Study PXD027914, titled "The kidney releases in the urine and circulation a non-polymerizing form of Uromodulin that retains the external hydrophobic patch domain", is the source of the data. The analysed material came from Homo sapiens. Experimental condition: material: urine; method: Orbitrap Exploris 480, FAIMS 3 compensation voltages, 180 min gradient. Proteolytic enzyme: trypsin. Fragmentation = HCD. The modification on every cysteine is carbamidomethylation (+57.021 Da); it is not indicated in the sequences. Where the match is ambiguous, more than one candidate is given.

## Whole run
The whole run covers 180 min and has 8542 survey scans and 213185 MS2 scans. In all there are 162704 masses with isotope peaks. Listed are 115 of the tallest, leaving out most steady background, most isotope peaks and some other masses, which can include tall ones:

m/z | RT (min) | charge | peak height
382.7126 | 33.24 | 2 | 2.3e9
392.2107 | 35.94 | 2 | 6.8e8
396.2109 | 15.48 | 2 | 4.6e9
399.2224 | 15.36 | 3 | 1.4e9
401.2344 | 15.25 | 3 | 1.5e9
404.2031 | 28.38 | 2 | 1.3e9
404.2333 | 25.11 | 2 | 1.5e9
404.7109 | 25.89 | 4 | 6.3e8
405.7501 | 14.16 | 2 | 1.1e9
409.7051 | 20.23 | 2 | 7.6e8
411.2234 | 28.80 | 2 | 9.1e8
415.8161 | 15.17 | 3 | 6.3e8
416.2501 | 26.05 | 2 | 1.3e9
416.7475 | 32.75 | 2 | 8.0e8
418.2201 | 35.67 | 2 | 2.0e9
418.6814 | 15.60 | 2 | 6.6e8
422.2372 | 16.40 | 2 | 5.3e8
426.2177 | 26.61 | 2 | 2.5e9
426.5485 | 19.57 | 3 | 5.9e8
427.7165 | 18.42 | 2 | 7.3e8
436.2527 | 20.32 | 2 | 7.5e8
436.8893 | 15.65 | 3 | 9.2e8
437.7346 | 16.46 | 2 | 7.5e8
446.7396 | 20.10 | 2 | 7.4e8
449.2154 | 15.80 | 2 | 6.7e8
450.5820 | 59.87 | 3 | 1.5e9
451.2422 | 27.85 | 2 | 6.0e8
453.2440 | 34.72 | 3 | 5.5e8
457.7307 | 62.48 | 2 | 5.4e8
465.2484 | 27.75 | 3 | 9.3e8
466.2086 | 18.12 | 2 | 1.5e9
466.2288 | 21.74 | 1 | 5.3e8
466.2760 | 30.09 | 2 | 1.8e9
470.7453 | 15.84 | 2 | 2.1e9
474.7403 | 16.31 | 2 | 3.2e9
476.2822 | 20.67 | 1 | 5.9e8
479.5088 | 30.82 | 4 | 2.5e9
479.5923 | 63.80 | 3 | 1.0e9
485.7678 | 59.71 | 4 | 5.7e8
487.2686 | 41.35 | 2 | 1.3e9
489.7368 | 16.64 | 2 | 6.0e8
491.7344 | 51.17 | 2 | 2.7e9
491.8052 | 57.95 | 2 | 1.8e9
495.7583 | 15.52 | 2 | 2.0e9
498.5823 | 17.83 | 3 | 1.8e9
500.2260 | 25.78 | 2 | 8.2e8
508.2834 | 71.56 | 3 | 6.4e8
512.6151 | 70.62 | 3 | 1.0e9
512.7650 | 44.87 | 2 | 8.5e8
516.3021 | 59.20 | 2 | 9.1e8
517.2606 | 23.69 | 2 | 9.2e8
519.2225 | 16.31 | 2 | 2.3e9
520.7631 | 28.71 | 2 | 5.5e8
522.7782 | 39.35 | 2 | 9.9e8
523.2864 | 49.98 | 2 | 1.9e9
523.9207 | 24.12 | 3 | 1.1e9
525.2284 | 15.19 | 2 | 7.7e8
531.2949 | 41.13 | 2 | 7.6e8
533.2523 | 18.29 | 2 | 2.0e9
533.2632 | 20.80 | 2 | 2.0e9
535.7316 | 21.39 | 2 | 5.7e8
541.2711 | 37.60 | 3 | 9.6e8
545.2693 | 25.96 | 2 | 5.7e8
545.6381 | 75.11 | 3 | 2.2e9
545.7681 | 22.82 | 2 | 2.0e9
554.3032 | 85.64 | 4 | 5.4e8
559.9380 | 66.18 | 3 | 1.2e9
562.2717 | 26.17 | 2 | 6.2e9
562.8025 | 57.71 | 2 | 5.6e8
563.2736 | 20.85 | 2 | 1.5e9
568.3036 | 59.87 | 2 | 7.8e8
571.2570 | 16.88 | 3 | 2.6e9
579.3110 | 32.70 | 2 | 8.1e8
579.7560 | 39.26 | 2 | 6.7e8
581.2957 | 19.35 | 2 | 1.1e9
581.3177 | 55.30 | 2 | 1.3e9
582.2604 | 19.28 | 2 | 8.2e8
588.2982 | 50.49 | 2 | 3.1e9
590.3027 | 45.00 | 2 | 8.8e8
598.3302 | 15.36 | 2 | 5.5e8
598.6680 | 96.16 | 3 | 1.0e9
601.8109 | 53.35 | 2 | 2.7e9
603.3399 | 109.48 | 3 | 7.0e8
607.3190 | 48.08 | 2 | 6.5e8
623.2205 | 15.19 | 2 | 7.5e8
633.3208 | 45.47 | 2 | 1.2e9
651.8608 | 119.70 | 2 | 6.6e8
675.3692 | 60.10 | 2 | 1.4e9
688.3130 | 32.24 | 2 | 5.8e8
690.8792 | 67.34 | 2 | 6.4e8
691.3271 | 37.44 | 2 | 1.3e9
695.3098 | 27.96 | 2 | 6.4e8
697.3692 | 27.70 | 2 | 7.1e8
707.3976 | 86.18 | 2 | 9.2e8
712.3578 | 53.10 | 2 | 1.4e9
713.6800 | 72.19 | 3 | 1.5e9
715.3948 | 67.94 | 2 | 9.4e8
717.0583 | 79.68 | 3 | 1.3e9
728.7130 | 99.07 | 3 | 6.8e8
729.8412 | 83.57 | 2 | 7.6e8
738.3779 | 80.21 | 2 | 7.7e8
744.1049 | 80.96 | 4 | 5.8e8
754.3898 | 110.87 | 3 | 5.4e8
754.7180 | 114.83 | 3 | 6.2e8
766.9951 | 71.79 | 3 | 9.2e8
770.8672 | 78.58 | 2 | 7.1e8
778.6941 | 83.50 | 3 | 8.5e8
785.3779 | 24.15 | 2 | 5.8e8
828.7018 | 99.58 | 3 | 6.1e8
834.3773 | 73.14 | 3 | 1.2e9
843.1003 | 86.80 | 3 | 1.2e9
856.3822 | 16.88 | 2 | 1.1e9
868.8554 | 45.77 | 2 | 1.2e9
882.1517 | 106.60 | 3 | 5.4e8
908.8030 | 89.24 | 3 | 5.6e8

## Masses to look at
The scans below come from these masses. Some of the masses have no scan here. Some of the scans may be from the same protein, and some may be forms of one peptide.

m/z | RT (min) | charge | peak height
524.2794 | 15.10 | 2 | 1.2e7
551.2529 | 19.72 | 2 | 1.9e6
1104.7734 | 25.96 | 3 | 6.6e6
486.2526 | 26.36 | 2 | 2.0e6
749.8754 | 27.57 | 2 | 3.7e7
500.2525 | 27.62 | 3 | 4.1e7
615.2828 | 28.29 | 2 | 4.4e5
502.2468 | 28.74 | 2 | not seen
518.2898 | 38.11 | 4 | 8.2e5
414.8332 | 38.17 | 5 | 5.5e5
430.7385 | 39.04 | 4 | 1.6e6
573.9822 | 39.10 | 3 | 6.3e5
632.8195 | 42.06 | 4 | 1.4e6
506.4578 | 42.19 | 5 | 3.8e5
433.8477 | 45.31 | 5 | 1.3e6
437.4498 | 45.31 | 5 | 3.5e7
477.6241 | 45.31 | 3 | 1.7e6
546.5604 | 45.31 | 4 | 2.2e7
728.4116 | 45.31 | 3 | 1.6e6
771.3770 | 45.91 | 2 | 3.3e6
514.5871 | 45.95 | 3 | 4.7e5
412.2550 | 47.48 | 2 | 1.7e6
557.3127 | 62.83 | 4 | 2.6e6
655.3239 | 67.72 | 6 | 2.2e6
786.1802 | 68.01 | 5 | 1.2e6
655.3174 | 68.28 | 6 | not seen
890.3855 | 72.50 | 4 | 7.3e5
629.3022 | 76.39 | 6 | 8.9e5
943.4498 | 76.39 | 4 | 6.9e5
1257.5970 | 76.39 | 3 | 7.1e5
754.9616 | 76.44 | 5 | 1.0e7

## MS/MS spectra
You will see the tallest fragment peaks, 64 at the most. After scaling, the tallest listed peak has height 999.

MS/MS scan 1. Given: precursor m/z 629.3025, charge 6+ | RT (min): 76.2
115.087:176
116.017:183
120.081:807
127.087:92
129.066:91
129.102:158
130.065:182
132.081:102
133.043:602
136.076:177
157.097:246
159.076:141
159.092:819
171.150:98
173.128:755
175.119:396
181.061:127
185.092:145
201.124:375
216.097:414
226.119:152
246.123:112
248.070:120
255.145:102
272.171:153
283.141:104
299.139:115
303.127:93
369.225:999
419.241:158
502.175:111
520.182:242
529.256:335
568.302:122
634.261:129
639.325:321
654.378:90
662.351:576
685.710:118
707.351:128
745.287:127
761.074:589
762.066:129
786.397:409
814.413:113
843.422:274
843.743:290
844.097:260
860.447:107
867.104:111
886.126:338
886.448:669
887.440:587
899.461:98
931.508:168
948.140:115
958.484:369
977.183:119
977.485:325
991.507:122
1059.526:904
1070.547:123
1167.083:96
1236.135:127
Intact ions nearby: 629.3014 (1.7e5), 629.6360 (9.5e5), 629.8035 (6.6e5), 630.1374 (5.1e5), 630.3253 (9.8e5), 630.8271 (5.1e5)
What it could be:
1) SQSCGPQPSWGASCPELRPHVEPRPLPSFCPPR (near certain, 99%)
Assignments: immonium F (120.081); internal GA (129.066); immonium C(cam) (133.043); internal PS-CO (157.097); internal AS (159.076); immonium W (159.092); y1 (175.119); internal PS (185.092); b2 (216.097); internal PQ (226.119); internal SC (248.070); y2-NH3 (255.145); y2 (272.171); internal GPQ (283.141); b3 (303.127); y3 (369.225); b5-H2O (502.175); b5 (520.182); y4 (529.256); y11++ (662.351); y17+++ (685.710); b7 (745.287); y19+++ (761.074); y20+++ (814.413); y21+++ (843.422); y22+++ (867.104); y23+++ (886.126); y24+++ (948.140); y9 (1070.547)

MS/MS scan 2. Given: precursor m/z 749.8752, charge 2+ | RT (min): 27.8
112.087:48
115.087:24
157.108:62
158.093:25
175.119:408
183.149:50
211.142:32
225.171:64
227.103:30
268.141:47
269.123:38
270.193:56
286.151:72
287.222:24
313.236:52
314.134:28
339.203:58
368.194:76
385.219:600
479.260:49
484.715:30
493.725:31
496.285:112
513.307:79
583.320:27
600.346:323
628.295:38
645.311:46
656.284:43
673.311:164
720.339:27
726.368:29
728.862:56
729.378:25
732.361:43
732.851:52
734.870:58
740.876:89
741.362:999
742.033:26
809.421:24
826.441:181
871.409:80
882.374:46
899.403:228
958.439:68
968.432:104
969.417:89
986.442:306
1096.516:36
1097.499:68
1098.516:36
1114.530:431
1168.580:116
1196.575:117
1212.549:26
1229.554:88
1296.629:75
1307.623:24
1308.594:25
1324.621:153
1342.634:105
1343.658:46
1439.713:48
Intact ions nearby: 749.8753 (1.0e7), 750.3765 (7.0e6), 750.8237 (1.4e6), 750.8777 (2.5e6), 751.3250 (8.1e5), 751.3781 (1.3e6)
What it could be:
1) RLDQCPESPLQR (near certain, 99%)
Assignments: immonium R-NH3 (112.087); y1-H2O (157.108); y1-NH3 (158.093); y1 (175.119); internal PL-CO (183.149); internal PL (211.142); internal PE (227.103); b2 (270.193); y2-NH3 (286.151); internal PES (314.134); internal PLQ (339.203); b3-NH3 (368.194); b3 (385.219); b8-H2O++ (484.715); b8++ (493.725); y4-NH3 (496.285); y4 (513.307); y5-NH3 (583.320); y5 (600.346); a5 (645.311); b5-NH3 (656.284); b5 (673.311); y6 (729.378); precursor-H2O++ (740.876); precursor-NH3++ (741.362); y7-NH3 (809.421); y7 (826.441); a7 (871.409); b7-NH3 (882.374); b7 (899.403); a8 (958.439); b8-H2O (968.432); b8-NH3 (969.417); b8 (986.442); y9-H2O (1096.516); y9-NH3 (1097.499); y9 (1114.530); a10 (1168.580); b10 (1196.575); y10-NH3 (1212.549); y10 (1229.554); a11 (1296.629); b11-NH3 (1307.623); b11 (1324.621); y11 (1342.634)

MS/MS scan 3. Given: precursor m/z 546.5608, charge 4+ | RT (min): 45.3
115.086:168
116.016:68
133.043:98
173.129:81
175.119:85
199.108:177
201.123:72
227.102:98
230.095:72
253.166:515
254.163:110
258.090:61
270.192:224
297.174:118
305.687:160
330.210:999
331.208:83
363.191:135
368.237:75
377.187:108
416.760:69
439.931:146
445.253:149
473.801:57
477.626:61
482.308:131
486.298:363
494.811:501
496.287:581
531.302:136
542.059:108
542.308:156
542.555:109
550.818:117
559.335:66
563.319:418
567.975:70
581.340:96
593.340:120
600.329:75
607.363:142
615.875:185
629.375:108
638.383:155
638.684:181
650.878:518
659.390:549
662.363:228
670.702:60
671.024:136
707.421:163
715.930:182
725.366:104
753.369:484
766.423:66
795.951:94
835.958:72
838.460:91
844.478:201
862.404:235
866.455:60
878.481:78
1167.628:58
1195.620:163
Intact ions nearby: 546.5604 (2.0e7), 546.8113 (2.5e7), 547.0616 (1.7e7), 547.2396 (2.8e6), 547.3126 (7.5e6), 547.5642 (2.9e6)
What it could be:
1) LRPEPCISLEPRPRPLPR (near certain, 99%)
Assignments: immonium C(cam) (133.043); internal IS-CO (173.129); y1 (175.119); internal PE-CO (199.108); internal IS (201.123); internal PE (227.102); internal PC-CO (230.095); b2-NH3 (253.166); y2-H2O (254.163); internal PC (258.090); b2 (270.192); b5++ (297.174); y8+++ (330.210); y6++ (368.237); b6++ (377.187); y11+++ (439.931); y12+++ (477.626); y4 (482.308); y8-NH3++ (486.298); y8++ (494.811); b4 (496.287); precursor-H2O++++ (542.059); precursor-NH3++++ (542.308); precursor-NH3++++ iso1 (542.555); y9-NH3++ (550.818); y9++ (559.335); y14+++ (563.319); b14+++ (567.975); b5 (593.340); b15+++ (600.329); y10-NH3++ (607.363); y10++ (615.875); y16+++ (638.684); y11-NH3++ (650.878); y11++ (659.390); y12-NH3++ (707.421); y12++ (715.930); b6 (753.369); y13++ (795.951); y14-NH3++ (835.958); a7 (838.460); y14++ (844.478); b7 (866.455); b10 (1195.620)

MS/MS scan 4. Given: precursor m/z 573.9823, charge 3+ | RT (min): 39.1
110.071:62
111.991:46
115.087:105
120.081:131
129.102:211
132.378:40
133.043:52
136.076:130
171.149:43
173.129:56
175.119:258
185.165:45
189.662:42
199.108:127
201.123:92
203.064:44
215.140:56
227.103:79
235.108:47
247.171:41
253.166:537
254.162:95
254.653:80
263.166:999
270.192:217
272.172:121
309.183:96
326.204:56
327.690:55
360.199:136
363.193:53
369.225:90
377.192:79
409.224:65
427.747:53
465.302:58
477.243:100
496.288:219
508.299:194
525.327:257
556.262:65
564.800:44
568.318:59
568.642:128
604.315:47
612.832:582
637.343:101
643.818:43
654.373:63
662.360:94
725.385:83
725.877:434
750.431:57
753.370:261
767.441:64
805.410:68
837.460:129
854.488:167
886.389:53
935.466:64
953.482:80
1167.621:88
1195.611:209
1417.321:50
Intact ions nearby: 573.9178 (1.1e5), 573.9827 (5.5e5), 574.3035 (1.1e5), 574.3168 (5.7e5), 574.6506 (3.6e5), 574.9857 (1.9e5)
Relative to scan 3, this peptide measures about 463.29 Da lighter. Shared peaks include that scan's b2, b4, b6, b6++, b10 and y1. Moved by the same mass, divided by the ion's charge: that scan's y8++ to 263.166 (y4++ here), y9++ to 327.690 (y5++ here), y11++ to 427.747 (y7++ here), y14++ to 612.832 (y10++ here).
What it could be:
1) LRPEPCISLEPRPR (near certain, 99%)
Assignments: immonium C(cam) (133.043); internal IS-CO (173.129); y1 (175.119); internal PE-CO (199.108); internal IS (201.123); internal PE (227.103); b2-NH3 (253.166); y2-H2O (254.162); y4-NH3++ (254.653); y4++ (263.166); b2 (270.192); y2 (272.172); y5++ (327.690); b6++ (377.192); y7++ (427.747); b8++ (477.243); b4 (496.288); y4-NH3 (508.299); y4 (525.327); precursor-NH3+++ (568.318); y10-NH3++ (604.315); y10++ (612.832); y5-NH3 (637.343); y5 (654.373); y12++ (725.877); y6-NH3 (750.431); b6 (753.370); y6 (767.441); y7-NH3 (837.460); y7 (854.488); b8-H2O (935.466); b8 (953.482); a10 (1167.621); b10 (1195.611)

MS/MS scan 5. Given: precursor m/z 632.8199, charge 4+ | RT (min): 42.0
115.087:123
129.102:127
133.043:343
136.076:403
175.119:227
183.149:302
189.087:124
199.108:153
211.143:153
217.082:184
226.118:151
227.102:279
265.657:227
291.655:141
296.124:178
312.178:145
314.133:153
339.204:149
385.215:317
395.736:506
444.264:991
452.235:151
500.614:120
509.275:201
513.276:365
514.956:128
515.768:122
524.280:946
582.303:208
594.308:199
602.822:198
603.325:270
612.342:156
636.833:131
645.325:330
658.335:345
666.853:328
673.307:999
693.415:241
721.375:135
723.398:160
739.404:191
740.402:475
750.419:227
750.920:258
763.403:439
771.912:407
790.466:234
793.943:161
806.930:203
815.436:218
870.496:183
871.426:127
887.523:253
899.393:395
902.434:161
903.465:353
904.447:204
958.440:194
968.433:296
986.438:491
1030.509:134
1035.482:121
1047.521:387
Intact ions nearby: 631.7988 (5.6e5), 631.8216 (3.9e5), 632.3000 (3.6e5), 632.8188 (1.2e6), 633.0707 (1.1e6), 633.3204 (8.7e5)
Relative to scan 2, the neutral mass is about 1029.51 Da heavier. Recurring here: that scan's b3, b5, b7, b8 and y1.
What it could be:
1) RLDQCPESPLQR[Deamidated]CPPPAPRPR (very likely, 90%)
Assignments: immonium C(cam) (133.043); y1 (175.119); internal PL-CO (183.149); internal ES-CO (189.087); internal PE-CO (199.108); internal PL (211.143); internal ES (217.082); internal PE (227.102); internal PES-H2O (296.124); internal PES (314.133); internal PLQ (339.204); b3 (385.215); y7++ (395.736); y8++ (444.264); b4 (513.276); y13+++ (514.956); y9-NH3++ (515.768); y9++ (524.280); y10-NH3++ (594.308); y10++ (602.822); y10++ iso1 (603.325); y11-NH3++ (658.335); y11++ (666.853); b5 (673.307); y6 (693.415); y12++ (723.398); y13-NH3++ (763.403); y13++ (771.912); y7 (790.466); y14-NH3++ (806.930); y14++ (815.436); y8-NH3 (870.496); y8 (887.523); b7 (899.393); b16-NH3++ (958.440); b8-H2O (968.433); b8 (986.438); y9-NH3 (1030.509)

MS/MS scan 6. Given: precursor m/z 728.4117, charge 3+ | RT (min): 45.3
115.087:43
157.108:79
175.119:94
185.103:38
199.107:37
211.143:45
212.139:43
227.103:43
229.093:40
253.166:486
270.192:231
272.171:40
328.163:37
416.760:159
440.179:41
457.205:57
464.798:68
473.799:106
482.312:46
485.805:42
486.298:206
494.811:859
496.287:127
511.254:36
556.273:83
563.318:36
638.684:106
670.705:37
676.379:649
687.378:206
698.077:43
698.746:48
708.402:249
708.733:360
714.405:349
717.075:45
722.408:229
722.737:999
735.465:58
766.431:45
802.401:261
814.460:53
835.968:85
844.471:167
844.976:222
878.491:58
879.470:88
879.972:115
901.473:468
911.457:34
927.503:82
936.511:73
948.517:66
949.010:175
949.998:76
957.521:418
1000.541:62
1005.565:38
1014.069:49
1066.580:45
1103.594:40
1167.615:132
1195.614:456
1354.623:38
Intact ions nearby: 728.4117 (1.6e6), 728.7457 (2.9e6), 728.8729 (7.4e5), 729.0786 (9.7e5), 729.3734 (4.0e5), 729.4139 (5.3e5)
The same neutral mass as scan 3, at another charge and at about the same time. Shared peaks include scan 3's b2, b4, b10, y1, y4, y8++, y14++ and y16+++.
What it could be:
1) LRPEPCISLEPRPRPLPR (very likely, 90%)
Assignments: y1-H2O (157.108); y1 (175.119); internal PE-CO (199.107); internal PL (211.143); internal PE (227.103); b2-NH3 (253.166); b2 (270.192); y2 (272.171); y4 (482.312); y8-NH3++ (486.298); y8++ (494.811); b4 (496.287); y16+++ (638.684); precursor-H2O+++ (722.408); precursor-NH3+++ (722.737); y6 (735.465); y14-NH3++ (835.968); y14++ (844.471); y14++ iso1 (844.976); y16-H2O++ (948.517); y16-NH3++ (949.010); y16++ (957.521); b9 (1066.580); a10 (1167.615); b10 (1195.614)

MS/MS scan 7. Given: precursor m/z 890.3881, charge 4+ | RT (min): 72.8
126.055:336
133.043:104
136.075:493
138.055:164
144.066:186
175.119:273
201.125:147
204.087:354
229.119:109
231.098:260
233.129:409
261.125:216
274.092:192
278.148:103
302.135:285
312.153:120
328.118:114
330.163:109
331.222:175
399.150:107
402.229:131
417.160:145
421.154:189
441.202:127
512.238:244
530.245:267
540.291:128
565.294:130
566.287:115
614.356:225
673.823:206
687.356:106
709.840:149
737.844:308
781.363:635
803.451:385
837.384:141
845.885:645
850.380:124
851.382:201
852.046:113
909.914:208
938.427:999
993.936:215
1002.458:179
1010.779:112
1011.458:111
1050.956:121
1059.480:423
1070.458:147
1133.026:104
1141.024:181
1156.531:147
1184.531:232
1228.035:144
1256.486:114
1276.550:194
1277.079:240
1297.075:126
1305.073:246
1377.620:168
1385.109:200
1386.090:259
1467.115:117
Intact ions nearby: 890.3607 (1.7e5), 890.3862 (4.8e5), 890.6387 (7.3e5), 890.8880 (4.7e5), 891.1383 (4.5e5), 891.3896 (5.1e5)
What it could be:
1) LDTEAPYCGPSSYNQGQESGAGCGPGDVFPERR (near certain, 99%)
Assignments: immonium C(cam) (133.043); immonium Y (136.075); y1 (175.119); a2 (201.125); b2 (229.119); internal TE (231.098); internal PY-CO (233.129); internal PY (261.125); internal TEA (302.135); b3-H2O (312.153); b3 (330.163); y2 (331.222); y6++ (402.229); internal DTEA (417.160); internal PYC (421.154); b4-H2O (441.202); b5-H2O (512.238); b5 (530.245); y4-NH3 (540.291); y10++ (565.294); y12++ (673.823); y5-NH3 (687.356); y14++ (737.844); y15++ (781.363); y6 (803.451); y16-NH3++ (837.384); y16++ (845.885); y24+++ (851.382); y17++ (909.914); y18++ (938.427); y19-NH3++ (993.936); y19++ (1002.458); y20-NH3++ (1050.956); y20++ (1059.480); y21++ (1141.024); y22++ (1184.531); y23++ (1228.035); y24++ (1276.550); y25++ (1305.073); y26++ (1385.109)

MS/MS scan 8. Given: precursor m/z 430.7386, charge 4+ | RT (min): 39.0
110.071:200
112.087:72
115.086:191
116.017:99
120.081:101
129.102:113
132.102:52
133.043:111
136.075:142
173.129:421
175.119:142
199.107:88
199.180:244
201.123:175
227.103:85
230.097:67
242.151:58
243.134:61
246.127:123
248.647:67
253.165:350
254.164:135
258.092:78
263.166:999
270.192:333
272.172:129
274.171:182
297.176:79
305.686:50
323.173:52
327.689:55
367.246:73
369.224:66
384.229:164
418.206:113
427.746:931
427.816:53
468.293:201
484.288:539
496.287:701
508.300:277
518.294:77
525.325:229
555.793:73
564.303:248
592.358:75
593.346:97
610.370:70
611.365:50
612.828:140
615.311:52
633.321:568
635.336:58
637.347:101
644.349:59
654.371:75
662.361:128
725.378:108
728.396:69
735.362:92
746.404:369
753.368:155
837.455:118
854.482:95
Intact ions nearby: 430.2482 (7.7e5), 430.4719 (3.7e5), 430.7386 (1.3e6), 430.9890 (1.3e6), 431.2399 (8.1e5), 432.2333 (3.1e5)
The same neutral mass as scan 4, in a different charge state and at about the same time. Recurring here: that scan's y2, y4, y4++, y5, y5++, y7, y7++ and y10++.
What it could be:
1) LRPEPCISLEPRPR (near certain, 99%)
Assignments: immonium R-NH3 (112.087); immonium C(cam) (133.043); internal IS-CO (173.129); y1 (175.119); internal PE-CO (199.107); internal IS (201.123); internal PE (227.103); internal PC-CO (230.097); internal LE (243.134); b4++ (248.647); b2-NH3 (253.165); internal PC (258.092); y4++ (263.166); b2 (270.192); y2 (272.172); b5++ (297.176); y5++ (327.689); b3 (367.246); y6++ (384.229); y7++ (427.746); a4 (468.293); y8++ (484.288); b4 (496.287); y4-NH3 (508.300); y4 (525.325); y9-NH3++ (555.793); y9++ (564.303); b5 (593.346); y10++ (612.828); y5-NH3 (637.347); y5 (654.371); a6 (725.378); b6-H2O (735.362); b6 (753.368); y7-NH3 (837.455); y7 (854.482)

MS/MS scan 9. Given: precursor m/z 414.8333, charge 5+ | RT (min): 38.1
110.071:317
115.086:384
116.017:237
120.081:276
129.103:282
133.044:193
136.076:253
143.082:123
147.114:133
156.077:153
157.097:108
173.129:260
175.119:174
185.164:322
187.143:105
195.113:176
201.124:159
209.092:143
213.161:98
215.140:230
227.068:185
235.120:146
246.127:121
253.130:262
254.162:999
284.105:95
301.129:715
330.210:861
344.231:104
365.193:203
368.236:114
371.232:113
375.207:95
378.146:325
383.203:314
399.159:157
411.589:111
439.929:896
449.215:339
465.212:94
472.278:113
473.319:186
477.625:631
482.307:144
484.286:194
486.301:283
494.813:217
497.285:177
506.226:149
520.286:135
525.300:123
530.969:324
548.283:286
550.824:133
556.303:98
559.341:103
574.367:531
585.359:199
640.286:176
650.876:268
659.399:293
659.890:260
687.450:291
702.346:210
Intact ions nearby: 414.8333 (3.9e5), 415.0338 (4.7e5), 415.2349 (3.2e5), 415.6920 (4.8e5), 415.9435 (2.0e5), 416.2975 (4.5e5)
Relative to scan 6, this peptide measures about 113.08 Da lighter. Shared peaks include that scan's y1, y4 and y8++. Shifted by that mass: that scan's b4 to 383.203 (b3 here).
What it could be:
1) RPEPCISLEPRPRPLPR (near certain, 99%)
Assignments: immonium C(cam) (133.044); y1 (175.119); b2 (254.162); y8+++ (330.210); b3-H2O (365.193); y6++ (368.236); b3 (383.203); y11+++ (439.929); y12+++ (477.625); y4 (482.307); y8-NH3++ (486.301); y8++ (494.813); y13+++ (530.969); y9-NH3++ (550.824); y9++ (559.341); b5 (640.286); y11-NH3++ (650.876); y11++ (659.399)

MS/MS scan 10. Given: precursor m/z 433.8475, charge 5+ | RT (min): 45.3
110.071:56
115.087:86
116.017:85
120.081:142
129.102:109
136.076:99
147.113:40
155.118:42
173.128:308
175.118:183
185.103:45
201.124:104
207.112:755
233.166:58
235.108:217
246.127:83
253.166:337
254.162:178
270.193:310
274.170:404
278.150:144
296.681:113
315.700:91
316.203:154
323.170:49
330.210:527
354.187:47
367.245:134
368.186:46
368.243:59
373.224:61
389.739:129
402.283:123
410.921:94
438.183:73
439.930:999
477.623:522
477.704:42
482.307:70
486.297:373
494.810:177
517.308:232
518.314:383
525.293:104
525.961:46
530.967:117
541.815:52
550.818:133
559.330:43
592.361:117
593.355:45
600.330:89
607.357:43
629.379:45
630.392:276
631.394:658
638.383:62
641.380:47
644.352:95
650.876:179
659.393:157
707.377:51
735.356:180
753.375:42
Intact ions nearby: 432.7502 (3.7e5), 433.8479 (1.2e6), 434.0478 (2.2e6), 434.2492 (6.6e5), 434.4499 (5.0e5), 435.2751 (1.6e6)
Relative to scan 6, this peptide measures about 18.01 Da lighter. Shared peaks include scan 6's b2, y1, y4 and y8++.
What it could be:
1) LRPE[Dehydrated]PCISLEPRPRPLPR (very likely, 85%)
Assignments: internal IS-CO (173.128); y1 (175.118); internal IS (201.124); b2-NH3 (253.166); y2-H2O (254.162); b2 (270.193); y8+++ (330.210); b3 (367.245); b6++ (368.186); y9+++ (373.224); y10+++ (410.921); y11+++ (439.930); y12+++ (477.623); y4 (482.307); y8-NH3++ (486.297); y8++ (494.810); y13+++ (530.967); y9-NH3++ (550.818); y9++ (559.330); y15+++ (600.330); y10-NH3++ (607.357); y11-NH3++ (650.876); y11++ (659.393); b6 (735.356)

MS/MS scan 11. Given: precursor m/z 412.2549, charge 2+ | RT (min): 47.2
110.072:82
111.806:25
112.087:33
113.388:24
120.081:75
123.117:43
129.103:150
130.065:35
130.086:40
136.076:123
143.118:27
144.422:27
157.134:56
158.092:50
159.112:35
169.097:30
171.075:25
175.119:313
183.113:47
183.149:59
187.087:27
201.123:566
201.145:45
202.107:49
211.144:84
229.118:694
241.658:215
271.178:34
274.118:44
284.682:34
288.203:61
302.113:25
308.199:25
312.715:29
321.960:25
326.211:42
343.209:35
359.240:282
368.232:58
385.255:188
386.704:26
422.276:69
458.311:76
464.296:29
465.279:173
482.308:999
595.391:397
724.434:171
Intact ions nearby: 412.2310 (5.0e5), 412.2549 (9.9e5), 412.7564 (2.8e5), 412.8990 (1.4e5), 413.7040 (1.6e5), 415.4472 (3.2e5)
What it could be:
1) VEIPPIR (near certain, 99%)
Assignments: immonium R-NH3 (112.087); y1-NH3 (158.092); y1 (175.119); internal IP-CO (183.149); a2 (201.123); internal IP (211.144); b2 (229.118); y4++ (241.658); y2-NH3 (271.178); y2 (288.203); internal IPP (308.199); y3-NH3 (368.232); y3 (385.255); y4-H2O (464.296); y4-NH3 (465.279); y4 (482.308); y5 (595.391); y6 (724.434)

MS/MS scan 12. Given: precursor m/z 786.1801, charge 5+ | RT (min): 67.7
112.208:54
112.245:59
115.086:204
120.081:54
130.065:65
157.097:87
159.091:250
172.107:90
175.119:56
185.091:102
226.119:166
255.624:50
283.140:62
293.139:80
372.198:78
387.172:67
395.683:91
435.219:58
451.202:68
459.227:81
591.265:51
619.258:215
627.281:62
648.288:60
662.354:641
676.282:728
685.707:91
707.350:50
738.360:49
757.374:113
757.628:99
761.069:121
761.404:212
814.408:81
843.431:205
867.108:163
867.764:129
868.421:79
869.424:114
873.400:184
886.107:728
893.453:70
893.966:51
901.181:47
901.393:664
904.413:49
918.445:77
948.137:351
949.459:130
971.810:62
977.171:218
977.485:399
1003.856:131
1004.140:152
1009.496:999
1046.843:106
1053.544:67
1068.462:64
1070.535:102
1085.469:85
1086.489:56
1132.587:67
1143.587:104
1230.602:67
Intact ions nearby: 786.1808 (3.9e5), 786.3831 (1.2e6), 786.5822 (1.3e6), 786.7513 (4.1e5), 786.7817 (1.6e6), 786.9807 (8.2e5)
Relative to scan 1, this peptide measures about 156.09 Da heavier. Recurring here: scan 1's y11++, y17+++, y19+++, y20+++, y21+++, y22+++, y23+++ and y24+++. Moved by the same mass: that scan's b2 to 372.198 (b3 here), b3 to 459.227 (b4 here), b5 to 676.282 (b6 here), b7 to 901.393 (b8 here).
What it could be:
1) RSQSCGPQPSWGASCPELRPHVEPRPLPSFCPPR (near certain, 99%)
Assignments: immonium F (120.081); internal PS-CO (157.097); immonium W (159.091); y1 (175.119); internal PS (185.091); internal PQ (226.119); internal GPQ (283.140); b3 (372.198); b7++ (387.172); b8++ (451.202); b4 (459.227); a5 (591.265); b5 (619.258); b11-H2O++ (627.281); a6 (648.288); y11++ (662.354); b6 (676.282); y17+++ (685.707); y19+++ (761.069); y19+++ iso1 (761.404); y20+++ (814.408); y21+++ (843.431); y22+++ (867.108); a8 (873.400); y23+++ (886.107); y15++ (893.453); b8 (901.393); y24+++ (948.137); y26+++ (1009.496); b10-NH3 (1068.462); y9 (1070.535); b10 (1085.469); y19-NH3++ (1132.587)

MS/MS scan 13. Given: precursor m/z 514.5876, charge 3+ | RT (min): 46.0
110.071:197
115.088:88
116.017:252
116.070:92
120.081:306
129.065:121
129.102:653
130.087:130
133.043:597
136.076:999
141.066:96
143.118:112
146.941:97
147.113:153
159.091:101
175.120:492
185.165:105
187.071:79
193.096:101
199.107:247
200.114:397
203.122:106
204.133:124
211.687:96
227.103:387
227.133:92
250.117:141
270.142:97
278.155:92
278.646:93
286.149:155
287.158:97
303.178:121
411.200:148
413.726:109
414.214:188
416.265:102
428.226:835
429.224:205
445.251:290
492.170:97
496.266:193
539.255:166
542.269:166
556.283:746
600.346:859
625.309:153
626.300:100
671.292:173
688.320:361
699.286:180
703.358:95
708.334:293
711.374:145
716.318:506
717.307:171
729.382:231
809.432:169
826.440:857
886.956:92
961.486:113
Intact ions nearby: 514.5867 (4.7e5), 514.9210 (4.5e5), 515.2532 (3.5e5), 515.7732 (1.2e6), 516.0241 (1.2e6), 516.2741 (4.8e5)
Compared with scan 2, this peptide measures about 43.01 Da heavier. The peaks in common include that scan's y1, y5, y6 and y7. Moved by the same mass: scan 2's b3 to 428.226, b5 to 716.318.
What it could be:
1) [Carbamyl]-RLDQCPESPLQR (very likely, 90%)
Assignments: immonium C(cam) (133.043); y1 (175.120); internal PE-CO (199.107); b1 (200.114); internal PE (227.103); b4++ (278.646); y2-NH3 (286.149); y2 (303.178); b3-NH3 (411.200); y7++ (413.726); y3 (416.265); b3 (428.226); b4-NH3 (539.255); b4 (556.283); y5 (600.346); a5 (688.320); b5-NH3 (699.286); y6-H2O (711.374); b5 (716.318); y6 (729.382); y7 (826.440)

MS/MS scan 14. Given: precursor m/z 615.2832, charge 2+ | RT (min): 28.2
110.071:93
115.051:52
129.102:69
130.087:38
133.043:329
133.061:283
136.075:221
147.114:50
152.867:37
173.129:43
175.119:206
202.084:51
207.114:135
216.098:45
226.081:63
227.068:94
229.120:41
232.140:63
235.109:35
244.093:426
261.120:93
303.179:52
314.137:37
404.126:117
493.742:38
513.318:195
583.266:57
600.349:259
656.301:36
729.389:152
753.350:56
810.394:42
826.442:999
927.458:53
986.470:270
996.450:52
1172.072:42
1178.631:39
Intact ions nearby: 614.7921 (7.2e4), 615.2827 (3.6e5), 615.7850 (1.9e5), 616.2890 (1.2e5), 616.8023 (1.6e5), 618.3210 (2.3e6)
Against scan 2, this peptide measures about 269.18 Da lighter. Recurring here: scan 2's y1, y4, y5, y6 and y7. Shifted by that mass: scan 2's b5 to 404.126 (b3 here).
What it could be:
1) DQCPESPLQR (near certain, 99%)
Assignments: immonium C(cam) (133.043); y1 (175.119); a2 (216.098); b2-H2O (226.081); b2-NH3 (227.068); b2 (244.093); y2 (303.179); internal PES (314.137); b3 (404.126); y8++ (493.742); y4 (513.318); y5 (600.349); y6 (729.389); y7 (826.442); y8 (986.470)

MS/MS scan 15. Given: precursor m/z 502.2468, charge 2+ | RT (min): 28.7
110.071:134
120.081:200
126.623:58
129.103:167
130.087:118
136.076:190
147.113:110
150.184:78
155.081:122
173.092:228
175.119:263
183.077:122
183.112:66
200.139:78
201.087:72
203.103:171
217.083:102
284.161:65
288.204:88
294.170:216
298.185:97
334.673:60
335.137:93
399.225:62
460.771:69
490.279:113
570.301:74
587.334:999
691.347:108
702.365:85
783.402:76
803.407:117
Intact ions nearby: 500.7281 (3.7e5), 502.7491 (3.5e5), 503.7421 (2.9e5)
What it could be:
1) EATDPAMLR (near certain, 99%)
Assignments: a2 (173.092); y1 (175.119); b2-H2O (183.077); b2 (201.087); internal TD (217.083); y2 (288.204); y5++ (294.170); y4 (490.279); y5-NH3 (570.301); y5 (587.334); y6 (702.365); y7 (803.407)

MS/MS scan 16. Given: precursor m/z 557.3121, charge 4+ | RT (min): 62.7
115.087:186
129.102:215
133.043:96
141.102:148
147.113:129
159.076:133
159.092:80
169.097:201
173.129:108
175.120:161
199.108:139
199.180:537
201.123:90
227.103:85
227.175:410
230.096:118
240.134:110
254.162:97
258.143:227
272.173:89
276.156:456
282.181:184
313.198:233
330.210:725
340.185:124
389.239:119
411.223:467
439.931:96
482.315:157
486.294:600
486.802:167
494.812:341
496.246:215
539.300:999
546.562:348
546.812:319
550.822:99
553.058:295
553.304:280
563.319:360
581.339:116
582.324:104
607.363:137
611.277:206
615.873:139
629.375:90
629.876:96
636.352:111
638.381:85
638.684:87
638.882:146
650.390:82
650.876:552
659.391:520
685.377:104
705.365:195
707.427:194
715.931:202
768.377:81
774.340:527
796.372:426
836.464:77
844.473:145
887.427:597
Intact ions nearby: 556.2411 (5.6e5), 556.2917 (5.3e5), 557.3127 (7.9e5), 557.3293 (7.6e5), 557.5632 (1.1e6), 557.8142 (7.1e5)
Compared with scan 3, the neutral mass is about 43.01 Da heavier. The peaks in common include scan 3's y8+++, y10++, y11++, y11+++, y12++, y14++, y14+++ and y16+++. Shifted by that mass, divided by the ion's charge: scan 3's b2 to 313.198, b4 to 539.300, b5 to 636.352, b6 to 796.372, b14+++ to 582.324.
What it could be:
1) [Carbamyl]-LRPEPCISLEPRPRPLPR (likely, 80%)
Assignments: a1 (129.102); immonium C(cam) (133.043); internal IS-CO (173.129); y1 (175.120); internal PE-CO (199.108); internal IS (201.123); internal PE (227.103); y2-H2O (254.162); y2 (272.173); b2 (313.198); y8+++ (330.210); internal LEP (340.185); y11+++ (439.931); y4 (482.315); y8-NH3++ (486.294); y8++ (494.812); b4 (539.300); y9-NH3++ (550.822); precursor-NH3++++ (553.058); precursor-NH3++++ iso1 (553.304); y14+++ (563.319); b14+++ (582.324); y10-NH3++ (607.363); y10++ (615.873); b5 (636.352); y16+++ (638.684); y11-H2O++ (650.390); y11-NH3++ (650.876); y11++ (659.391); y12-NH3++ (707.427); y12++ (715.931); a6 (768.377); b6 (796.372); y14++ (844.473)

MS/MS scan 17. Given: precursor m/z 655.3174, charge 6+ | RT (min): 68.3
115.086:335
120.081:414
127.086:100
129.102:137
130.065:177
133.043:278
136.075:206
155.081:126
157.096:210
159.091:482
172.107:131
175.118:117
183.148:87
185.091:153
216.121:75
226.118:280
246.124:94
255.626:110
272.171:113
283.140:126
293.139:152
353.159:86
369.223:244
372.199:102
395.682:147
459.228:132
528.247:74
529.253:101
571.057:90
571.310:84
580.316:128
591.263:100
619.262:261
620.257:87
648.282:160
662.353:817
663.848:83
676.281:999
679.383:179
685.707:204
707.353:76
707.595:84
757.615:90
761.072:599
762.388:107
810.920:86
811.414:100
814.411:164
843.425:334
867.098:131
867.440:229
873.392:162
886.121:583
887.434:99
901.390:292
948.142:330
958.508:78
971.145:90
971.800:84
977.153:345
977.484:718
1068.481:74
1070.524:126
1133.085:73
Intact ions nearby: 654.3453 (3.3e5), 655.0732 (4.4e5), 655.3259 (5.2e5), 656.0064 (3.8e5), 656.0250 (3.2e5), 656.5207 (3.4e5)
The same neutral mass as scan 12, in a different charge state. Recurring here: that scan's y11++, y17+++, y19+++, y20+++, y21+++, y22+++, y23+++ and y24+++.
What it could be:
1) RSQSCGPQPSWGASCPELRPHVEPRPLPSFCPPR (near certain, 99%)
Assignments: immonium F (120.081); internal GP-CO (127.086); immonium C(cam) (133.043); internal GP (155.081); internal PS-CO (157.096); immonium W (159.091); y1 (175.118); internal PS (185.091); internal PQ (226.118); y2 (272.171); internal GPQ (283.140); y3 (369.223); b3 (372.199); b4 (459.228); y4 (529.253); a5 (591.263); b5 (619.262); a6 (648.282); y11++ (662.353); b6 (676.281); y17+++ (685.707); y19+++ (761.072); y20+++ (814.411); y21+++ (843.425); y22+++ (867.098); y22+++ iso1 (867.440); a8 (873.392); y23+++ (886.121); b8 (901.390); y24+++ (948.142); y25+++ (977.153); y25+++ iso1 (977.484)

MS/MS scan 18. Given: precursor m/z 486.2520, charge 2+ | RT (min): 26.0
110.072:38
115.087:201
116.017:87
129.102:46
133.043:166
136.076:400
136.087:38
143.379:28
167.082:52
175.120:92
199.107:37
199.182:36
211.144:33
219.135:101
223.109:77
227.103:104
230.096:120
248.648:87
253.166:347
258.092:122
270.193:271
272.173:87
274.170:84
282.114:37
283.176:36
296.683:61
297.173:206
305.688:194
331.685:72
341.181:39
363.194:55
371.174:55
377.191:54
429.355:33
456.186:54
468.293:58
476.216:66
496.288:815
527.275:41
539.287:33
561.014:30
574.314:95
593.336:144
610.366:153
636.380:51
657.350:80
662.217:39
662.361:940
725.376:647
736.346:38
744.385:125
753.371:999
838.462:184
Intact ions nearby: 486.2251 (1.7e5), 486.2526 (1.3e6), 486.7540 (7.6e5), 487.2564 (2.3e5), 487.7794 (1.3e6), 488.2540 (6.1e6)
Compared with scan 4, the neutral mass is about 748.44 Da lighter. Shared peaks include scan 4's b2, b4, b6 and b6++.
What it could be:
1) LRPEPCIS (very likely, 85%)
Assignments: immonium C(cam) (133.043); y2 (219.135); b4++ (248.648); b2-NH3 (253.166); b2 (270.193); b5++ (297.173); internal PCI (371.174); b6++ (377.191); a4 (468.293); y4 (476.216); b4 (496.288); b5 (593.336); a6 (725.376); b6-NH3 (736.346); b6 (753.371)

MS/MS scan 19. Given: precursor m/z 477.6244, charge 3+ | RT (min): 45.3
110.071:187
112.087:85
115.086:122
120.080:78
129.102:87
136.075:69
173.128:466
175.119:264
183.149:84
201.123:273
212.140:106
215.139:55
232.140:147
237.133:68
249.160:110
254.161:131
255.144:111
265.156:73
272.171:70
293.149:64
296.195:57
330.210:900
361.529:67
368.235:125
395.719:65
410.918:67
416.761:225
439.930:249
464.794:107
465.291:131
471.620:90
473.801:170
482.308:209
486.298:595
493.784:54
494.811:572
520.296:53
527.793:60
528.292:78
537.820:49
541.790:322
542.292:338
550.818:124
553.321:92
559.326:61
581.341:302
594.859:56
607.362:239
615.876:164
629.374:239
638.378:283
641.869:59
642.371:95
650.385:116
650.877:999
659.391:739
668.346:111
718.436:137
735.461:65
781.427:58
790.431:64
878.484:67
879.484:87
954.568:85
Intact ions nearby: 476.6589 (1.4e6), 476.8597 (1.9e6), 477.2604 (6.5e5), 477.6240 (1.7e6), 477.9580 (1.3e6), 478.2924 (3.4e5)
Relative to scan 9, this peptide measures about 639.28 Da lighter. The peaks in common include that scan's y1, y4, y6++, y8++, y11++ and y11+++.
What it could be:
1) ISLEPRPRPLPR (near certain, 99%)
Assignments: immonium R-NH3 (112.087); a2 (173.128); y1 (175.119); b2 (201.123); y2-H2O (254.161); y2-NH3 (255.144); y2 (272.171); b3-H2O (296.195); y6++ (368.235); y10+++ (410.918); y11+++ (439.930); precursor-H2O+++ (471.620); y4 (482.308); y8-NH3++ (486.298); y8++ (494.811); y9-NH3++ (550.818); y10-NH3++ (607.362); y10++ (615.876); y11-H2O++ (650.385); y11-NH3++ (650.877); y11++ (659.391); y6-NH3 (718.436); y6 (735.461)

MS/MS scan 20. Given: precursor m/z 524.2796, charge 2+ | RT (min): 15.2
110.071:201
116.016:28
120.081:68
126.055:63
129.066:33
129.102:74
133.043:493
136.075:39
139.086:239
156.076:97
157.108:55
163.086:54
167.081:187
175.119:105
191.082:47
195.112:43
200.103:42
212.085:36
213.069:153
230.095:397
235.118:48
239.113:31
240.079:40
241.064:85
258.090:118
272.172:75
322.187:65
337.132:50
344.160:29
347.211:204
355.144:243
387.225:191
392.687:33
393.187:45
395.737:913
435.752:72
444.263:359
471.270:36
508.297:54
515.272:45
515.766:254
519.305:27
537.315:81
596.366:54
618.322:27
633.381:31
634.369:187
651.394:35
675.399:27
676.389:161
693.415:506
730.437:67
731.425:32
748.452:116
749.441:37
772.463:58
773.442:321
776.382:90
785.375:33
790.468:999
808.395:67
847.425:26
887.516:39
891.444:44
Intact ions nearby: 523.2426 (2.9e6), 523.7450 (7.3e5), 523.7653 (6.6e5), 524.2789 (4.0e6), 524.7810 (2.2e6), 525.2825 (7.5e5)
Compared with scan 5, the neutral mass is about 1480.71 Da lighter. Recurring here: that scan's y1, y6, y7, y7++, y8 and y8++.
What it could be:
1) CPPPAPRPR (near certain, 99%)
Assignments: a1 (133.043); y1-H2O (157.108); y1 (175.119); internal PP (195.112); a2 (230.095); b2-H2O (240.079); b2 (258.090); y2 (272.172); b3-H2O (337.132); y6++ (347.211); b3 (355.144); y7-NH3++ (387.225); y7++ (395.737); y8-NH3++ (435.752); y8++ (444.263); y4-NH3 (508.297); precursor-H2O++ (515.272); precursor-NH3++ (515.766); internal PPAPR (519.305); y5 (596.366); y6-NH3 (676.389); y6 (693.415); y7-NH3 (773.442); b7 (776.382); y7 (790.468); y8 (887.516)

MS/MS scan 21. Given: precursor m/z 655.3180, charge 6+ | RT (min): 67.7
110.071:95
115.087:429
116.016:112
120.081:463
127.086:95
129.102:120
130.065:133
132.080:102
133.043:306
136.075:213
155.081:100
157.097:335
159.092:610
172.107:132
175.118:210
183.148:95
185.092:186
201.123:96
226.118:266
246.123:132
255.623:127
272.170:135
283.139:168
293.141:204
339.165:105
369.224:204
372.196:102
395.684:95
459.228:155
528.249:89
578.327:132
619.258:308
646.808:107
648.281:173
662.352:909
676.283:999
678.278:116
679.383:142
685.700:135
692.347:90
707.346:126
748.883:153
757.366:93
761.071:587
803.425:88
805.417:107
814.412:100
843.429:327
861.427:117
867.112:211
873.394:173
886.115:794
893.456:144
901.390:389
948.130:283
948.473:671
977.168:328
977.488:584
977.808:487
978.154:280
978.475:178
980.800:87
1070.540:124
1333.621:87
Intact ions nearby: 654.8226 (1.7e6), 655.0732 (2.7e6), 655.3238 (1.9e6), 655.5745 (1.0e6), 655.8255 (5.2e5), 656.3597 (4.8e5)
The same neutral mass as scan 12, in a different charge state and at about the same time. Shared peaks include that scan's y15++, y17+++, y19+++, y20+++, y21+++, y22+++, y23+++ and y24+++.
What it could be:
1) RSQSCGPQPSWGASCPELRPHVEPRPLPSFCPPR (near certain, 99%)
Assignments: immonium H (110.071); immonium F (120.081); internal GP-CO (127.086); immonium C(cam) (133.043); internal GP (155.081); internal PS-CO (157.097); immonium W (159.092); y1 (175.118); internal PS (185.092); internal PQ (226.118); y2 (272.170); internal GPQ (283.139); y3 (369.224); b3 (372.196); b4 (459.228); b5 (619.258); a6 (648.281); y11++ (662.352); b6 (676.283); y17+++ (685.700); y19+++ (761.071); y20+++ (814.412); y21+++ (843.429); y22+++ (867.112); a8 (873.394); y23+++ (886.115); y15++ (893.456); b8 (901.390); y24+++ (948.130); y9 (1070.540)

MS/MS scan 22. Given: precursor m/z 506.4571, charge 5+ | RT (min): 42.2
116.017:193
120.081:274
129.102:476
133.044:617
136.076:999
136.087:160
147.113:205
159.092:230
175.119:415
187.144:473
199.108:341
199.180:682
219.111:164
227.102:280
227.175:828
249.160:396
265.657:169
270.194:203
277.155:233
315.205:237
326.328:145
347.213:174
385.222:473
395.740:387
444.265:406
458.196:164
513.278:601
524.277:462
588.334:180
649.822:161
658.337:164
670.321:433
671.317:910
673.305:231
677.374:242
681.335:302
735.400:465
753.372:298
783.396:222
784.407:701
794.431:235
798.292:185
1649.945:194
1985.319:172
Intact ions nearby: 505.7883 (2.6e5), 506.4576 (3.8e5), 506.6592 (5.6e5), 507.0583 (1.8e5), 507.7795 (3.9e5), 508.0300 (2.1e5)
Same neutral mass as scan 5, at another charge and at about the same time. A modification may sit on another residue here, which would move the fragments between the two sites. The peaks in common include scan 5's b3, b4, b5, y1, y7++, y8++ and y9++.
What it could be:
1) RLDQCPESPLQ[Deamidated]RCPPPAPRPR (very likely, 85%)
Assignments: immonium C(cam) (133.044); y1 (175.119); b2 (270.194); y6++ (347.213); b3 (385.222); y7++ (395.740); y8++ (444.265); b4 (513.278); y9++ (524.277); y11-NH3++ (658.337); b5 (673.305); internal PLQ[Deamidated]RCP (753.372)

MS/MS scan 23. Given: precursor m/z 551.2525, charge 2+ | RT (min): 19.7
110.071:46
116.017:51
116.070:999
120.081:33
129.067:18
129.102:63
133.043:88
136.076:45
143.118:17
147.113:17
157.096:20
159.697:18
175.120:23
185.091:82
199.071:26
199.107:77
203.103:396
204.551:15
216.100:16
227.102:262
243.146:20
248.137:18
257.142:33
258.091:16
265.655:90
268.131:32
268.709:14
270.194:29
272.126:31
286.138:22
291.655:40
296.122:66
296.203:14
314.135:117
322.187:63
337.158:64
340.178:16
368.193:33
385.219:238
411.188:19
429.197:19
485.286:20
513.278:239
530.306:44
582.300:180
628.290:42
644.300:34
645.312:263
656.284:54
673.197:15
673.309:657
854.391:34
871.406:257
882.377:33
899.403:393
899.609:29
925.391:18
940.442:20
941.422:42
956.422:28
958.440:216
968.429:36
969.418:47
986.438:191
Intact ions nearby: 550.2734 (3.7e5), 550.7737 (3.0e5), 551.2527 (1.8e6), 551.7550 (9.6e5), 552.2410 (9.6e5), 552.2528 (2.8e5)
Compared with scan 2, the neutral mass is about 397.25 Da lighter. Shared peaks include scan 2's b2, b3, b5, b7 and b8. Moved by the same mass: scan 2's y5 to 203.103 (y2 here), y7 to 429.197 (y4 here).
What it could be:
1) RLDQCPESP (near certain, 99%)
Assignments: y1 (116.070); immonium C(cam) (133.043); y2-H2O (185.091); internal PE-CO (199.107); y2 (203.103); internal PE (227.102); b4-H2O++ (248.137); b4++ (257.142); internal CP (258.091); b2 (270.194); y3-H2O (314.135); b5++ (337.158); b3-NH3 (368.193); b3 (385.219); y4-H2O (411.188); y4 (429.197); a4 (485.286); b4 (513.278); a5 (645.312); b5-NH3 (656.284); b5 (673.309); a7 (871.406); b7-NH3 (882.377); b7 (899.403); a8 (958.440); b8-H2O (968.429); b8-NH3 (969.418); b8 (986.438)

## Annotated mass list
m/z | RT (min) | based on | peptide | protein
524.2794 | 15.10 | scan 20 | CPPPAPRPR | KPRP (or a close relative), a contaminant
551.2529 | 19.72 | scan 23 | RLDQCPESP | KPRP (or a close relative), a contaminant
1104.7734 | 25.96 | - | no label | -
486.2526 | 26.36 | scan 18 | LRPEPCIS | KPRP (or a close relative), a contaminant
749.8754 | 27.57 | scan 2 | RLDQCPESPLQR | KPRP (or a close relative), a contaminant
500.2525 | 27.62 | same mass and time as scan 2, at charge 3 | RLDQCPESPLQR | KPRP (or a close relative), a contaminant
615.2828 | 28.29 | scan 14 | DQCPESPLQR | KPRP (or a close relative), a contaminant
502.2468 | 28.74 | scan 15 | EATDPAMLR | SNED1
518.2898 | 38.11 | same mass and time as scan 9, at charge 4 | RPEPCISLEPRPRPLPR | KPRP (or a close relative), a contaminant
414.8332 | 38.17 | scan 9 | RPEPCISLEPRPRPLPR | KPRP (or a close relative), a contaminant
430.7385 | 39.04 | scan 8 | LRPEPCISLEPRPR | KPRP (or a close relative), a contaminant
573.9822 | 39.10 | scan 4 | LRPEPCISLEPRPR | KPRP (or a close relative), a contaminant
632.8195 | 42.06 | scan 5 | RLDQCPESPLQR[Deamidated]CPPPAPRPR | KPRP (or a close relative), a contaminant
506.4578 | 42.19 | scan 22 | RLDQCPESPLQ[Deamidated]RCPPPAPRPR | KPRP (or a close relative), a contaminant
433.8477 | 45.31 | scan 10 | LRPE[Dehydrated]PCISLEPRPRPLPR | KPRP (or a close relative), a contaminant
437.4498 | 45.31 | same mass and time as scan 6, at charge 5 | LRPEPCISLEPRPRPLPR | KPRP (or a close relative), a contaminant
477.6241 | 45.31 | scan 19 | ISLEPRPRPLPR | KPRP (or a close relative), a contaminant
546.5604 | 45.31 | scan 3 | LRPEPCISLEPRPRPLPR | KPRP (or a close relative), a contaminant
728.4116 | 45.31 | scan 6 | LRPEPCISLEPRPRPLPR | KPRP (or a close relative), a contaminant
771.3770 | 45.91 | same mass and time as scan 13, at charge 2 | [Carbamyl]-RLDQCPESPLQR | KPRP (or a close relative), a contaminant
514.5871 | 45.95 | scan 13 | [Carbamyl]-RLDQCPESPLQR | KPRP (or a close relative), a contaminant
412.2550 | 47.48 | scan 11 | VEIPPIR | KPRP (or a close relative), a contaminant
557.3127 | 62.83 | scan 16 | [Carbamyl]-LRPEPCISLEPRPRPLPR (uncertain) | KPRP (or a close relative), a contaminant, if the peptide is right
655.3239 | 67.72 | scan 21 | RSQSCGPQPSWGASCPELRPHVEPRPLPSFCPPR | KPRP (or a close relative), a contaminant
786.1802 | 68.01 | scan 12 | RSQSCGPQPSWGASCPELRPHVEPRPLPSFCPPR | KPRP (or a close relative), a contaminant
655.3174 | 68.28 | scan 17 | RSQSCGPQPSWGASCPELRPHVEPRPLPSFCPPR | KPRP (or a close relative), a contaminant
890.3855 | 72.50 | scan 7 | LDTEAPYCGPSSYNQGQESGAGCGPGDVFPERR | KPRP (or a close relative), a contaminant
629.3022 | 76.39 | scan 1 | SQSCGPQPSWGASCPELRPHVEPRPLPSFCPPR | KPRP (or a close relative), a contaminant
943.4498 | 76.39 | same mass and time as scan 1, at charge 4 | SQSCGPQPSWGASCPELRPHVEPRPLPSFCPPR | KPRP (or a close relative), a contaminant
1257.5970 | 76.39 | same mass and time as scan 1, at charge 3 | SQSCGPQPSWGASCPELRPHVEPRPLPSFCPPR | KPRP (or a close relative), a contaminant
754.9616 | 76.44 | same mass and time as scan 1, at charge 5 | SQSCGPQPSWGASCPELRPHVEPRPLPSFCPPR | KPRP (or a close relative), a contaminant

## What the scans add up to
- Scans 1, 2, 3, 4, 5, 6, 7, 8, 9, 10, 11, 12, 13, 14, 17, 18, 19, 20, 21, 22 and 23: 14 peptides of Keratinocyte proline-rich protein (KPRP, Q5T749), a common contaminant. These scans cover residues 345-351, 353-425 and 523-555 of its 579 residues. Scan 16 may belong here too.